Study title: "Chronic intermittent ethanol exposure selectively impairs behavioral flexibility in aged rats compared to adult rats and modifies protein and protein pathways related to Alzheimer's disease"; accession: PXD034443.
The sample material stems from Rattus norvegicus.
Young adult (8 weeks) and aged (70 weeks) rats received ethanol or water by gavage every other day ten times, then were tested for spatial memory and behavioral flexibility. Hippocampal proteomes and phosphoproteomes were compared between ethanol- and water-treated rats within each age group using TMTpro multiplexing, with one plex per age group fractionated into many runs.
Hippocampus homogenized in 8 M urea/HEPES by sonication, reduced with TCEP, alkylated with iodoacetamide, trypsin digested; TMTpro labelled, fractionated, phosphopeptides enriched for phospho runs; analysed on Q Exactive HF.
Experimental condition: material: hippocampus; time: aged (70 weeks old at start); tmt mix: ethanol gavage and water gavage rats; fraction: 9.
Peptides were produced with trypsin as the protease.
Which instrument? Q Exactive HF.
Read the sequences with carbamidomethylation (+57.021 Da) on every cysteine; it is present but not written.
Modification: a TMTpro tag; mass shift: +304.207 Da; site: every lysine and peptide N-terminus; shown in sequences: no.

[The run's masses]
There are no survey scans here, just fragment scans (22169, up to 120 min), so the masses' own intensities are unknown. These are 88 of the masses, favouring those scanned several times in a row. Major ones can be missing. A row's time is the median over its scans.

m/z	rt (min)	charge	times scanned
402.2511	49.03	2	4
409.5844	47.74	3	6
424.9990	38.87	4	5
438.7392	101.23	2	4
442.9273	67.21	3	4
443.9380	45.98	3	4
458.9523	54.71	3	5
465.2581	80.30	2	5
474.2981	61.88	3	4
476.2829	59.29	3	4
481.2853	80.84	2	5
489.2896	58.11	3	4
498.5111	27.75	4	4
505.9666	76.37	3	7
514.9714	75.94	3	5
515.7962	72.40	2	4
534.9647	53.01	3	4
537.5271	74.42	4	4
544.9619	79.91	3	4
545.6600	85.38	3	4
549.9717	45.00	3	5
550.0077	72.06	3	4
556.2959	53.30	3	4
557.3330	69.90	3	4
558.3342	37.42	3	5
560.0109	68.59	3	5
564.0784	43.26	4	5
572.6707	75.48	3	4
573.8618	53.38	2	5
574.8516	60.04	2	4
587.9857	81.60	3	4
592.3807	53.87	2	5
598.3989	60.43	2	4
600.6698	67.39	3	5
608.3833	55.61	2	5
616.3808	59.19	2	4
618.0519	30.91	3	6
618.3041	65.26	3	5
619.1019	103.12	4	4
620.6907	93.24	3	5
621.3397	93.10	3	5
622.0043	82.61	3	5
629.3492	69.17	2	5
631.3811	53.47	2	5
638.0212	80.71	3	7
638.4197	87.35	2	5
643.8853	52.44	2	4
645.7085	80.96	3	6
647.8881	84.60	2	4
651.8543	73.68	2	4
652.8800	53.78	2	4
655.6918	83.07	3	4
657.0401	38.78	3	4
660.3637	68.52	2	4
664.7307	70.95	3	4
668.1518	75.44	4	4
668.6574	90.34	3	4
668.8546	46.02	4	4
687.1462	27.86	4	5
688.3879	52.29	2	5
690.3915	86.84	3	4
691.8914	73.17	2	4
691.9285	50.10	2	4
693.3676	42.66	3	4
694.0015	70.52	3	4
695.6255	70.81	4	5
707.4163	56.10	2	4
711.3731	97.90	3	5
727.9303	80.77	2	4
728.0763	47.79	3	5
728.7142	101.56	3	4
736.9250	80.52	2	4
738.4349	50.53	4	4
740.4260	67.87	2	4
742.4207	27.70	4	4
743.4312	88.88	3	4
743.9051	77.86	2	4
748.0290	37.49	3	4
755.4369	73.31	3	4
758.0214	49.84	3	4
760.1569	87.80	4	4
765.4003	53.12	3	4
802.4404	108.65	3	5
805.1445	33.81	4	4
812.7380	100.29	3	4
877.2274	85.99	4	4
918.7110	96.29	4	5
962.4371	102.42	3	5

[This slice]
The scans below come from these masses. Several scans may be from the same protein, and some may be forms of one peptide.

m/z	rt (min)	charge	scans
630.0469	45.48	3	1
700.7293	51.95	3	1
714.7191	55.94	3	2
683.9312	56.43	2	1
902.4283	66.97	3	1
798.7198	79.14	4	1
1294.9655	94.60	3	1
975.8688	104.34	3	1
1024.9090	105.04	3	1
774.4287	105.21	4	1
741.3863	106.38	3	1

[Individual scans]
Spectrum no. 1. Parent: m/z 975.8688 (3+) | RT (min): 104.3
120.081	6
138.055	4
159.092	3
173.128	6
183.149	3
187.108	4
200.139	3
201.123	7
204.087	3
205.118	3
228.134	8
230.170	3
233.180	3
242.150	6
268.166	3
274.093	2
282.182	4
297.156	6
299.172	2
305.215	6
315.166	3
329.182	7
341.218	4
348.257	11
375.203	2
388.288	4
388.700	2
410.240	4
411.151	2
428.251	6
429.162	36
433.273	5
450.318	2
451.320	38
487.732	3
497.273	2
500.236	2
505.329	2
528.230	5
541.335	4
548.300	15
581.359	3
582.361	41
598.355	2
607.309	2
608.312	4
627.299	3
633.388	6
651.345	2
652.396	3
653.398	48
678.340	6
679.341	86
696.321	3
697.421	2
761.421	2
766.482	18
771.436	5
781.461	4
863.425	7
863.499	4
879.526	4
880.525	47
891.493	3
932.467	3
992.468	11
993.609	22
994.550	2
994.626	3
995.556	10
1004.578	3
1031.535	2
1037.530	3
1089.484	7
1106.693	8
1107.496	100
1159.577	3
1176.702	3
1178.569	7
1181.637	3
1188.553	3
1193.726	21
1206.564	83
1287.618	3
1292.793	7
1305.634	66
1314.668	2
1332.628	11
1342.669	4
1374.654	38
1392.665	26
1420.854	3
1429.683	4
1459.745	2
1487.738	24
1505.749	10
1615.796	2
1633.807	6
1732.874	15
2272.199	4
Candidates, best first:
* QDMPSEDVVSLQVSLINLAMK [99%]
Assigned peaks:
| m/z | ion |
|---|---|
| 451.320 | y1 |
| 582.361 | y2 |
| 653.398 | y3 |
| 766.482 | y4 |
| 880.525 | y5 |
| 993.609 | y6 |
| 1106.693 | y7 |
| 1193.726 | y8 |
| 1292.793 | y9 |
| 1420.854 | y10 |
| 433.273 | b1 |
| 548.300 | b2 |
| 679.341 | b3 |
| 863.425 | b5 |
| 992.468 | b6 |
| 1107.496 | b7 |
| 1206.564 | b8 |
| 1305.634 | b9 |
| 1392.665 | b10 |
| 1505.749 | b11 |
| 1633.807 | b12 |
| 1732.874 | b13 |
| 863.499 | y5-NH3 |
| 1176.702 | y8-NH3 |
| 1089.484 | b7-H2O |
| 1188.553 | b8-H2O |
| 1287.618 | b9-H2O |
| 1374.654 | b10-H2O |
| 1487.738 | b11-H2O |
| 1615.796 | b12-H2O |
| 651.345 | a3 |
| 1178.569 | a8 |
| 173.128 | SL-CO internal |
| 187.108 | VS internal |
| 200.139 | QV-CO internal |
| 201.123 | SL internal |
| 228.134 | QV internal |
| 242.150 | LQ internal |
| 297.156 | QVS-H2O internal |
| 299.172 | NLA internal |
| 315.166 | QVS internal |
| 329.182 | SLQ internal |
| 341.218 | LQV internal |
| 428.251 | VSLQ internal |
| 429.162 | PSED internal |
| 528.230 | PSEDV internal |
| 627.299 | PSEDVV internal |
| 305.215 | cleaved tag |

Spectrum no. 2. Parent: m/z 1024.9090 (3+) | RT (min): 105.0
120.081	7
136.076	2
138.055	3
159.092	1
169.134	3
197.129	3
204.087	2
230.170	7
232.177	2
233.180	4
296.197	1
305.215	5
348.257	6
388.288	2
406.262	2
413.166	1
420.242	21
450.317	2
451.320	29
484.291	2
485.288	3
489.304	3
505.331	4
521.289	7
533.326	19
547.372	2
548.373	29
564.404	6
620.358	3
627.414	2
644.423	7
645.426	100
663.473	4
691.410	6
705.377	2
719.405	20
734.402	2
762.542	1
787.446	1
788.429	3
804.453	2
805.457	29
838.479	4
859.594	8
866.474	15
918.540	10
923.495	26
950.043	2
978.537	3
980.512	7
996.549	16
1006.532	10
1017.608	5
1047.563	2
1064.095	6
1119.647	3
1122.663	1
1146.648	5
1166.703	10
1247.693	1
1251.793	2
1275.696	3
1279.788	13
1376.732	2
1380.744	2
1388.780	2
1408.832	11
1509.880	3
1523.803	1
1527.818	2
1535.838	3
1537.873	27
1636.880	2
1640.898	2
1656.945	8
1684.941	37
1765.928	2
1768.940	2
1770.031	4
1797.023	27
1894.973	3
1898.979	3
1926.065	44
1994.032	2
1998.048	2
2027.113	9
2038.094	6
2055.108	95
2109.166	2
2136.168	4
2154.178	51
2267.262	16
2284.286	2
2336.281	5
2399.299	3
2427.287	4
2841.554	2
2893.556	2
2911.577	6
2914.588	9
Candidates, best first:
* TDVNKIEEFLEEVLCPPK [99%]
Assigned peaks:
| m/z | ion |
|---|---|
| 451.320 | y1 |
| 548.373 | y2 |
| 645.426 | y3 |
| 805.457 | y4 |
| 918.540 | y5 |
| 1017.608 | y6 |
| 1146.648 | y7 |
| 1275.696 | y8 |
| 1388.780 | y9 |
| 1535.838 | y10 |
| 406.262 | b1 |
| 521.289 | b2 |
| 620.358 | b3 |
| 734.402 | b4 |
| 1166.703 | b5 |
| 1279.788 | b6 |
| 1408.832 | b7 |
| 1537.873 | b8 |
| 1684.941 | b9 |
| 627.414 | y3-H2O |
| 787.446 | y4-H2O |
| 788.429 | y4-NH3 |
| 2038.094 | b12-H2O |
| 1251.793 | a6 |
| 1509.880 | a8 |
| 1656.945 | a9 |
| 120.081 | Imm-F |
| 305.215 | cleaved tag |

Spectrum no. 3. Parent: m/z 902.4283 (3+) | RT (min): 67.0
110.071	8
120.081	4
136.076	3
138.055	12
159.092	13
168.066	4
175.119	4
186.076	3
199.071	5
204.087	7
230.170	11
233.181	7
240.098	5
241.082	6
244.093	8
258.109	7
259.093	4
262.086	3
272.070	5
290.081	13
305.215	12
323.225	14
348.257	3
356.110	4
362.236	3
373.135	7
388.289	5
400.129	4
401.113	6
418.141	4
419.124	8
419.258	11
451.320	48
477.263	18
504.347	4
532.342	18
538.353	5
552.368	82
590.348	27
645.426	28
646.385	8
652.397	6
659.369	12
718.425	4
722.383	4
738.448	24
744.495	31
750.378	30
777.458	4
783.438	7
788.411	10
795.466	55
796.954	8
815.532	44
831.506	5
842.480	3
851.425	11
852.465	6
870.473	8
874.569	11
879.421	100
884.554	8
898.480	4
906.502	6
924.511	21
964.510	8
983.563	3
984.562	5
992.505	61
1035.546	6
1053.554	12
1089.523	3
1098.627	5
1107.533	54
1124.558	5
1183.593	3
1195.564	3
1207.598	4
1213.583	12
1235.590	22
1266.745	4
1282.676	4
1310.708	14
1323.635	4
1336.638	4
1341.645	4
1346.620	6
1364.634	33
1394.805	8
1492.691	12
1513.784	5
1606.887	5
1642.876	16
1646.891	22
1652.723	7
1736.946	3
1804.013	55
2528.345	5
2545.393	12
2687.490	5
Candidates, best first:
* GDLCEIDQEQCEEGWTK [99%]
Assigned peaks:
| m/z | ion |
|---|---|
| 451.320 | y1 |
| 552.368 | y2 |
| 738.448 | y3 |
| 795.466 | y4 |
| 924.511 | y5 |
| 1053.554 | y6 |
| 1213.583 | y7 |
| 1341.645 | y8 |
| 362.236 | b1 |
| 477.263 | b2 |
| 590.348 | b3 |
| 750.378 | b4 |
| 879.421 | b5 |
| 992.505 | b6 |
| 1107.533 | b7 |
| 1235.590 | b8 |
| 1364.634 | b9 |
| 1492.691 | b10 |
| 1652.723 | b11 |
| 777.458 | y4-H2O |
| 906.502 | y5-H2O |
| 1035.546 | y6-H2O |
| 1195.564 | y7-H2O |
| 1323.635 | y8-H2O |
| 1089.523 | b7-H2O |
| 1346.620 | b9-H2O |
| 722.383 | a4 |
| 851.425 | a5 |
| 964.510 | a6 |
| 1207.598 | a8 |
| 1336.638 | a9 |
| 240.098 | QE-H2O internal |
| 241.082 | EE-H2O internal |
| 244.093 | DQ internal |
| 258.109 | QE internal |
| 259.093 | EE internal |
| 262.086 | CE-CO internal |
| 272.070 | CE-H2O internal |
| 290.081 | CE internal |
| 373.135 | DQE internal |
| 400.129 | EQC-H2O internal |
| 401.113 | CEE-H2O internal |
| 418.141 | EQC internal |
| 419.124 | CEE internal |
| 159.092 | Imm-W |
| 305.215 | cleaved tag |

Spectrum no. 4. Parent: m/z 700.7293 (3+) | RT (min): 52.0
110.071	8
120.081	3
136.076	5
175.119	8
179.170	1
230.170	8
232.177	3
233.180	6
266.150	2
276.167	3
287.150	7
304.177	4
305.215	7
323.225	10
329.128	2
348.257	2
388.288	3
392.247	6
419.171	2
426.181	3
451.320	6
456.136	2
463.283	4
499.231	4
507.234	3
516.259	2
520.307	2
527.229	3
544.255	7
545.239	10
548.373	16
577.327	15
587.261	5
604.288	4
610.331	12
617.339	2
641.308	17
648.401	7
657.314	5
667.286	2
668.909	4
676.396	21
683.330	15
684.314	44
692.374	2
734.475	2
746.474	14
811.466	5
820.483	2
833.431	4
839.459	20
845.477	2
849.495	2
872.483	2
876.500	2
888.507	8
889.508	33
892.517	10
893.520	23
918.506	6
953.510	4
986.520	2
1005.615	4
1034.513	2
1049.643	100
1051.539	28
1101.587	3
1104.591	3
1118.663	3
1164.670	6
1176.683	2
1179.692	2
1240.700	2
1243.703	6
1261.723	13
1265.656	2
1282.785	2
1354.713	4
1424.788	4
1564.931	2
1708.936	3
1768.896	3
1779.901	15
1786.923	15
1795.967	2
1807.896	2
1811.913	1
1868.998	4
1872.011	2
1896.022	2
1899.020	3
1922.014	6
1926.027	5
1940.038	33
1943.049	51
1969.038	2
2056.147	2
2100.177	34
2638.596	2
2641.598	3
Candidates, best first:
* SANVYPN[Deamidated]FRPTPK [99%]
Assigned peaks:
| m/z | ion |
|---|---|
| 451.320 | y1 |
| 548.373 | y2 |
| 746.474 | y4 |
| 1049.643 | y6 |
| 1164.670 | y7 |
| 1261.723 | y8 |
| 1424.788 | y9 |
| 1708.936 | y12 |
| 392.247 | b1 |
| 463.283 | b2 |
| 577.327 | b3 |
| 676.396 | b4 |
| 839.459 | b5 |
| 1051.539 | b7 |
| 1354.713 | b9 |
| 1243.703 | y8-H2O |
| 918.506 | b6-H2O |
| 1034.513 | b7-NH3 |
| 648.401 | a4 |
| 811.466 | a5 |
| 2100.177 | precursor |
| 516.259 | PN[Deamidated]FR internal |
| 120.081 | Imm-F |
| 136.076 | Imm-Y |
| 305.215 | cleaved tag |

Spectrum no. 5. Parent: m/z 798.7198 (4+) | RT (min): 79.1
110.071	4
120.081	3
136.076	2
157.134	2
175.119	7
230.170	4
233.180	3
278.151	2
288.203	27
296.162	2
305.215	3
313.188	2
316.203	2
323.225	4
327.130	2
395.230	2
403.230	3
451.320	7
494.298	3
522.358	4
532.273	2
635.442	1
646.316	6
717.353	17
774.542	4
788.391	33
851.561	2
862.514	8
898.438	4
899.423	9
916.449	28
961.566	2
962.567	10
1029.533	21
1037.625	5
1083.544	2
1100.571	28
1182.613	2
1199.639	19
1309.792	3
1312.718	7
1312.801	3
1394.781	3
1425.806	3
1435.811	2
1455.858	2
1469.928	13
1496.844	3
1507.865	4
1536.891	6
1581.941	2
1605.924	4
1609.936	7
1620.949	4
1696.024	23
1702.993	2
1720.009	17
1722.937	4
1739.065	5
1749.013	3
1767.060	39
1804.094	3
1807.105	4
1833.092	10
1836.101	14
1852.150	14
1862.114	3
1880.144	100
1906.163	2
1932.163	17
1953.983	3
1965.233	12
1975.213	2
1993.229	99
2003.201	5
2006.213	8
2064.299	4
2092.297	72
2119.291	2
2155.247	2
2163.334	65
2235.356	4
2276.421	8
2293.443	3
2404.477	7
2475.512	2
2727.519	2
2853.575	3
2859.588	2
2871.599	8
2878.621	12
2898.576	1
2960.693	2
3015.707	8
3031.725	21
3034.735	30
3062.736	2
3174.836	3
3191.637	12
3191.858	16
Candidates, best first:
* NKGEKPEALIVALQAANEDLR [99%]
Assigned peaks:
| m/z | ion |
|---|---|
| 175.119 | y1 |
| 288.203 | y2 |
| 403.230 | y3 |
| 532.273 | y4 |
| 646.316 | y5 |
| 717.353 | y6 |
| 788.391 | y7 |
| 916.449 | y8 |
| 1029.533 | y9 |
| 1100.571 | y10 |
| 1199.639 | y11 |
| 1312.718 | y12 |
| 1425.806 | y13 |
| 1496.844 | y14 |
| 1722.937 | y16 |
| 2155.247 | y17 |
| 851.561 | b2 |
| 1037.625 | b4 |
| 1469.928 | b5 |
| 1696.024 | b7 |
| 1767.060 | b8 |
| 1880.144 | b9 |
| 1993.229 | b10 |
| 2092.297 | b11 |
| 2163.334 | b12 |
| 2276.421 | b13 |
| 2404.477 | b14 |
| 2475.512 | b15 |
| 898.438 | y8-H2O |
| 899.423 | y8-NH3 |
| 1083.544 | y10-NH3 |
| 1182.613 | y11-NH3 |
| 1975.213 | b10-H2O |
| 1739.065 | a8 |
| 1852.150 | a9 |
| 1965.233 | a10 |
| 2064.299 | a11 |
| 3191.858 | precursor |
| 313.188 | ALQ internal |
| 305.215 | cleaved tag |

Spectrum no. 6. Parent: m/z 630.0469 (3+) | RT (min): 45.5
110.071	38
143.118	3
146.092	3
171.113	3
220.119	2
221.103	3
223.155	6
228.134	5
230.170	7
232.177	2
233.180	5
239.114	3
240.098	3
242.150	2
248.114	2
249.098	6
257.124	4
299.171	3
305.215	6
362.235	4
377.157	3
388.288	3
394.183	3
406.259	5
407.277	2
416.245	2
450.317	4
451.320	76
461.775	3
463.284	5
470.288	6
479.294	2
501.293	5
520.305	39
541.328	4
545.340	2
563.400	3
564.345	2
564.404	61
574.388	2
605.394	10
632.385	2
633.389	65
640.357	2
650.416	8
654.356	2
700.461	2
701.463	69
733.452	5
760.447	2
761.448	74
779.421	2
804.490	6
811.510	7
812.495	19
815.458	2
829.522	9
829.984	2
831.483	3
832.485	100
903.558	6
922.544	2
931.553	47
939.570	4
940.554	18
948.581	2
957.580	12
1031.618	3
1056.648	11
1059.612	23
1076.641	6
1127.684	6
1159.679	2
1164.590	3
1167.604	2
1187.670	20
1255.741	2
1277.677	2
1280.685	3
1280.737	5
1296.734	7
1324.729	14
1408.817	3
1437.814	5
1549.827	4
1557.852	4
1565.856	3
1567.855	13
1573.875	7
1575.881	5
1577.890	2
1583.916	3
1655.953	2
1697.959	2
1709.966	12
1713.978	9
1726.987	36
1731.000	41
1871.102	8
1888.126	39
Candidates, best first:
* GTGLQAVQQHIK [99%]
Assigned peaks:
| m/z | ion |
|---|---|
| 451.320 | y1 |
| 564.404 | y2 |
| 701.463 | y3 |
| 829.522 | y4 |
| 957.580 | y5 |
| 479.294 | y5^2 |
| 1056.648 | y6 |
| 1127.684 | y7 |
| 564.345 | y7^2 |
| 1255.741 | y8 |
| 362.235 | b1 |
| 463.284 | b2 |
| 520.305 | b3 |
| 633.389 | b4 |
| 761.448 | b5 |
| 832.485 | b6 |
| 931.553 | b7 |
| 1059.612 | b8 |
| 1187.670 | b9 |
| 1324.729 | b10 |
| 1437.814 | b11 |
| 811.510 | y4-H2O |
| 812.495 | y4-NH3 |
| 940.554 | y5-NH3 |
| 1408.817 | y10-NH3 |
| 815.458 | b6-NH3 |
| 654.356 | b10-NH3^2 |
| 605.394 | a4 |
| 733.452 | a5 |
| 804.490 | a6 |
| 903.558 | a7 |
| 1031.618 | a8 |
| 1159.679 | a9 |
| 1296.734 | a10 |
| 1888.126 | precursor |
| 143.118 | GL-CO internal |
| 171.113 | GL internal |
| 228.134 | VQ internal |
| 242.150 | LQ internal |
| 257.124 | QQ internal |
| 299.171 | GLQ internal |
| 394.183 | QQH internal |
| 110.071 | Imm-H |
| 305.215 | cleaved tag |

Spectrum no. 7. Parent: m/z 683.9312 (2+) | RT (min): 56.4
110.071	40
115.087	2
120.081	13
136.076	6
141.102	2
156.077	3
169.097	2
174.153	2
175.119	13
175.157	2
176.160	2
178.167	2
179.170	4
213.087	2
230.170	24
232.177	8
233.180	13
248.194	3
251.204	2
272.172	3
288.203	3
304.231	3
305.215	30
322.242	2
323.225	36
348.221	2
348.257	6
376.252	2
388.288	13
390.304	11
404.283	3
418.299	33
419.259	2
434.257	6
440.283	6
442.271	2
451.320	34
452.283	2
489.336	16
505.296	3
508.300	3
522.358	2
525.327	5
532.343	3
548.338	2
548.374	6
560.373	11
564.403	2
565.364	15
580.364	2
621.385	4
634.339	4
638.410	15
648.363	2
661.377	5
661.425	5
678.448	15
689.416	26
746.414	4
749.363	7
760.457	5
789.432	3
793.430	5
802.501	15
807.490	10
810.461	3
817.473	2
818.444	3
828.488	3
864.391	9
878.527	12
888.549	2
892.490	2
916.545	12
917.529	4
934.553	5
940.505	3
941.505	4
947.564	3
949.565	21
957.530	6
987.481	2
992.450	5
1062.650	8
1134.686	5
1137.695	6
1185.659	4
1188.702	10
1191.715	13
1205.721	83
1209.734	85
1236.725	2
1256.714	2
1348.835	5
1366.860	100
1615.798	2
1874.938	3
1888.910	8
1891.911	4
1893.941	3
Candidates, best first:
* LAAELNK [99%]
Assigned peaks:
| m/z | ion |
|---|---|
| 451.320 | y1 |
| 565.364 | y2 |
| 678.448 | y3 |
| 807.490 | y4 |
| 878.527 | y5 |
| 949.565 | y6 |
| 418.299 | b1 |
| 489.336 | b2 |
| 560.373 | b3 |
| 689.416 | b4 |
| 802.501 | b5 |
| 916.545 | b6 |
| 548.338 | y2-NH3 |
| 661.425 | y3-NH3 |
| 390.304 | a1 |
| 888.549 | a6 |
| 1366.860 | precursor |
| 305.215 | cleaved tag |

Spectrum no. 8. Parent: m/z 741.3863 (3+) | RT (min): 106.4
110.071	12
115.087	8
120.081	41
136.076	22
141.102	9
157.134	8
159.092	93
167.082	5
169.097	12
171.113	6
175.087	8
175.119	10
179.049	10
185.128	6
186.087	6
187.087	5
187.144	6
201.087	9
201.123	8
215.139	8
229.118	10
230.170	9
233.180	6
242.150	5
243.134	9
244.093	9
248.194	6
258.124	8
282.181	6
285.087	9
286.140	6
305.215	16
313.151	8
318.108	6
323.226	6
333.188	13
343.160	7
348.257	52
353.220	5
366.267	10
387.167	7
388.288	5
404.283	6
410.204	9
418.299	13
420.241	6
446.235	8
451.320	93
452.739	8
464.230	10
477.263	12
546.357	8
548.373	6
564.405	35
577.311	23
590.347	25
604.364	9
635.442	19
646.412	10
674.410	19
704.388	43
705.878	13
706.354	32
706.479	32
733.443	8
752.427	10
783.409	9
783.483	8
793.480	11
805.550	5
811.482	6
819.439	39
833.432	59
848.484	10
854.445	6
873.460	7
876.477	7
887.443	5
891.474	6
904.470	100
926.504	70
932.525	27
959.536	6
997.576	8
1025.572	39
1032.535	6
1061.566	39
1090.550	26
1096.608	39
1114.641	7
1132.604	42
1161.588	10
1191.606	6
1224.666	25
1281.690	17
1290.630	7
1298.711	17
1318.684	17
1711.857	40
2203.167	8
Candidates, best first:
* DGLNEAWAELLELMGTR [99%]
Assigned peaks:
| m/z | ion |
|---|---|
| 175.119 | y1 |
| 333.188 | y3 |
| 464.230 | y4 |
| 577.311 | y5 |
| 706.354 | y6 |
| 819.439 | y7 |
| 932.525 | y8 |
| 1061.566 | y9 |
| 1132.604 | y10 |
| 1318.684 | y11 |
| 420.241 | b1 |
| 477.263 | b2 |
| 590.347 | b3 |
| 704.388 | b4 |
| 833.432 | b5 |
| 904.470 | b6 |
| 1090.550 | b7 |
| 1161.588 | b8 |
| 1290.630 | b9 |
| 887.443 | b6-NH3 |
| 876.477 | a6 |
| 387.167 | EAW internal |
| 159.092 | Imm-W |
| 305.215 | cleaved tag |

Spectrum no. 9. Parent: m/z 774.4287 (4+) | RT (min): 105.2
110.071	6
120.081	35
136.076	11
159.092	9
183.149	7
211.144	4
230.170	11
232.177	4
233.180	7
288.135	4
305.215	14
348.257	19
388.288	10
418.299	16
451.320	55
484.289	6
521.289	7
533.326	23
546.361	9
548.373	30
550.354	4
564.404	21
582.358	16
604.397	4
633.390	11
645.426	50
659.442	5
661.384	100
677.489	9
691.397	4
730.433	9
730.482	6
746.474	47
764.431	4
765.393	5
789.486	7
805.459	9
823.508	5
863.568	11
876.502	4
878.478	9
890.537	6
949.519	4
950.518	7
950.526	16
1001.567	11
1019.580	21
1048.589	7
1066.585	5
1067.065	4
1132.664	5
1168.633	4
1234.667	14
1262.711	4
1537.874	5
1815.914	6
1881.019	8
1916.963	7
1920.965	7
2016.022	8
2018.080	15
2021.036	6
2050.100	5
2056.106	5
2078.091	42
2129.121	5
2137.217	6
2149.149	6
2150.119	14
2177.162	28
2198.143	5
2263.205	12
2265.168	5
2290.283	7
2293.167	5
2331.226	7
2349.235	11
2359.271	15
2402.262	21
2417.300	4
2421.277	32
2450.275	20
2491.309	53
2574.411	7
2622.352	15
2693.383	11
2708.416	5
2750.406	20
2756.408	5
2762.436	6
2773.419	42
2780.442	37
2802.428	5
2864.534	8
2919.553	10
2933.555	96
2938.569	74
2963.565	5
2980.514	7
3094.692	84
Relative to scan 2, this peptide measures about 21.98 Da heavier. The peaks in common include scan 2's b2, b8, y1, y2, y3 and y4. Moved by the same mass: scan 2's y7 to 1168.633.
Candidates, best first:
* TDVNKIEEFLEEVLCPPK, carrying a sodium ion in place of a proton (+21.982 Da) at an undetermined site [90%]
Assigned peaks:
| m/z | ion |
|---|---|
| 451.320 | y1 |
| 548.373 | y2 |
| 645.426 | y3 |
| 805.459 | y4 |
| 1168.633 | y7 |
| 1815.914 | y12 |
| 2574.411 | y16 |
| 521.289 | b2 |
| 1537.874 | b8 |
| 2078.091 | b12 |
| 2177.162 | b13 |
| 2450.275 | b15 |
| 2050.100 | a12 |
| 3094.692 | precursor |
| 120.081 | Imm-F |
| 305.215 | cleaved tag |

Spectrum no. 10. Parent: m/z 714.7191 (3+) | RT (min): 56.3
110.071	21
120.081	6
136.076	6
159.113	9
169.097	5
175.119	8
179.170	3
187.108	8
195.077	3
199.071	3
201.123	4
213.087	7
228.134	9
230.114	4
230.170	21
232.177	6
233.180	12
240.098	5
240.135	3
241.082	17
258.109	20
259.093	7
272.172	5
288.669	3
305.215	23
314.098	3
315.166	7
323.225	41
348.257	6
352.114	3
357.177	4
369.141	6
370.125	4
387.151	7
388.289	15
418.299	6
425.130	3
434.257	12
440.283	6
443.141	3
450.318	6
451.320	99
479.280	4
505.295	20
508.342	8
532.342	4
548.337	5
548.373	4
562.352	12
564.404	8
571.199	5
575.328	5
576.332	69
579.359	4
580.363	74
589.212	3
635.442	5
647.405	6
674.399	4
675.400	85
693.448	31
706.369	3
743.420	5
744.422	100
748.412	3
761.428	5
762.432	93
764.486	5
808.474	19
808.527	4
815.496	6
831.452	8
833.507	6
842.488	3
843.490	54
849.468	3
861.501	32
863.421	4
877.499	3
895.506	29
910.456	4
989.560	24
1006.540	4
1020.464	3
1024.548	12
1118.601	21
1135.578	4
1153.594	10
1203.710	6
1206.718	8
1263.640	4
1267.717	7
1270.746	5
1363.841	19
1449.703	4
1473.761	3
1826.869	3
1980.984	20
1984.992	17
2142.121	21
Candidates, best first:
* EAAVSVQEESDLEK [99%]
Assigned peaks:
| m/z | ion |
|---|---|
| 451.320 | y1 |
| 580.363 | y2 |
| 693.448 | y3 |
| 808.474 | y4 |
| 895.506 | y5 |
| 1024.548 | y6 |
| 1153.594 | y7 |
| 434.257 | b1 |
| 505.295 | b2 |
| 576.332 | b3 |
| 675.400 | b4 |
| 762.432 | b5 |
| 861.501 | b6 |
| 989.560 | b7 |
| 1118.601 | b8 |
| 1449.703 | b11 |
| 562.352 | y2-H2O |
| 877.499 | y5-H2O |
| 1006.540 | y6-H2O |
| 1135.578 | y7-H2O |
| 1263.640 | y8-H2O |
| 744.422 | b5-H2O |
| 843.490 | b6-H2O |
| 548.337 | a3 |
| 647.405 | a4 |
| 833.507 | a6 |
| 159.113 | VS-CO internal |
| 169.097 | VS-H2O internal |
| 187.108 | VS internal |
| 228.134 | VQ internal |
| 230.114 | QE-CO internal |
| 240.098 | QE-H2O internal |
| 241.082 | EE-H2O internal |
| 258.109 | QE internal |
| 259.093 | EE internal |
| 315.166 | SVQ internal |
| 357.177 | VQE internal |
| 369.141 | QEE-H2O internal |
| 387.151 | QEE internal |
| 305.215 | cleaved tag |

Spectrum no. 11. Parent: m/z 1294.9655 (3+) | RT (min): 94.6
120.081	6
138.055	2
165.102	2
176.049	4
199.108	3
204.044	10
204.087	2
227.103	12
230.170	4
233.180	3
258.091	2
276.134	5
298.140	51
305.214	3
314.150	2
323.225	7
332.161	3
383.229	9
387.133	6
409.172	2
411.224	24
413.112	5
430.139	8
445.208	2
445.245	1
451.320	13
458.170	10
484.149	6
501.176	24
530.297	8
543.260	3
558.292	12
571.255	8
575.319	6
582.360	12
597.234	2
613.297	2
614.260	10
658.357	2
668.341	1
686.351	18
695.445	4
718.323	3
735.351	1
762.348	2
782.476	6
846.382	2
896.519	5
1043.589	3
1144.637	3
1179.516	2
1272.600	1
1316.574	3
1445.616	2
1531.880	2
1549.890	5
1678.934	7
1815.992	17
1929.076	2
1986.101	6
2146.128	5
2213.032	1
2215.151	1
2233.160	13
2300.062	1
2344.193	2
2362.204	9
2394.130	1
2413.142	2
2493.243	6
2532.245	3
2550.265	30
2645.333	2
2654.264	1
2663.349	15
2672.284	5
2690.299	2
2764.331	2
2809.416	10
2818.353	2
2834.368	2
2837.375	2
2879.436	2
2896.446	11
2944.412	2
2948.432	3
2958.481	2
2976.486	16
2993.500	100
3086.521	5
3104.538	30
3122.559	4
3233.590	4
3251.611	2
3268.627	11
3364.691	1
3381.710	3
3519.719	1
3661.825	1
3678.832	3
Candidates, best first: no reliable match

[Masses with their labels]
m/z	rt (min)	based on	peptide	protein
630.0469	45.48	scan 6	GTGLQAVQQHIK	Sptbn4
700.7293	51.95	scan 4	SANVYPN[Deamidated]FRPTPK	Ndufb4
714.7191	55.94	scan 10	EAAVSVQEESDLEK	Dync1i2
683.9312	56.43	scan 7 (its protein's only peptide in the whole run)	LAAELNK	Cdk13 (rests on one peptide)
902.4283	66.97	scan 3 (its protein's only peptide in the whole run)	GDLCEIDQEQCEEGWTK	Acan (or a close relative) (rests on one peptide)
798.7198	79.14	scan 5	NKGEKPEALIVALQAANEDLR	Jakmip2
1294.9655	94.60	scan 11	not assigned	-
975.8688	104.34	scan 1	QDMPSEDVVSLQVSLINLAMK	Vps35
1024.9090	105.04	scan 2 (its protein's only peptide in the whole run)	TDVNKIEEFLEEVLCPPK	Clic4 (rests on one peptide)
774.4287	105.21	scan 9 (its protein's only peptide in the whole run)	TDVNKIEEFLEEVLCPPK and a sodium ion in place of a proton (+21.982 Da), position not fixed by the fragments	Clic4 (rests on one peptide)
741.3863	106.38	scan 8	DGLNEAWAELLELMGTR	Sptbn4

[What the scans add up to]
- Scans 6 and 8: 2 peptides of Spectrin, beta, non-erythrocytic 4 (Sptbn4, A0A0G2K677). These scans cover residues 1588-1599 and 1854-1870 of its 2609 residues.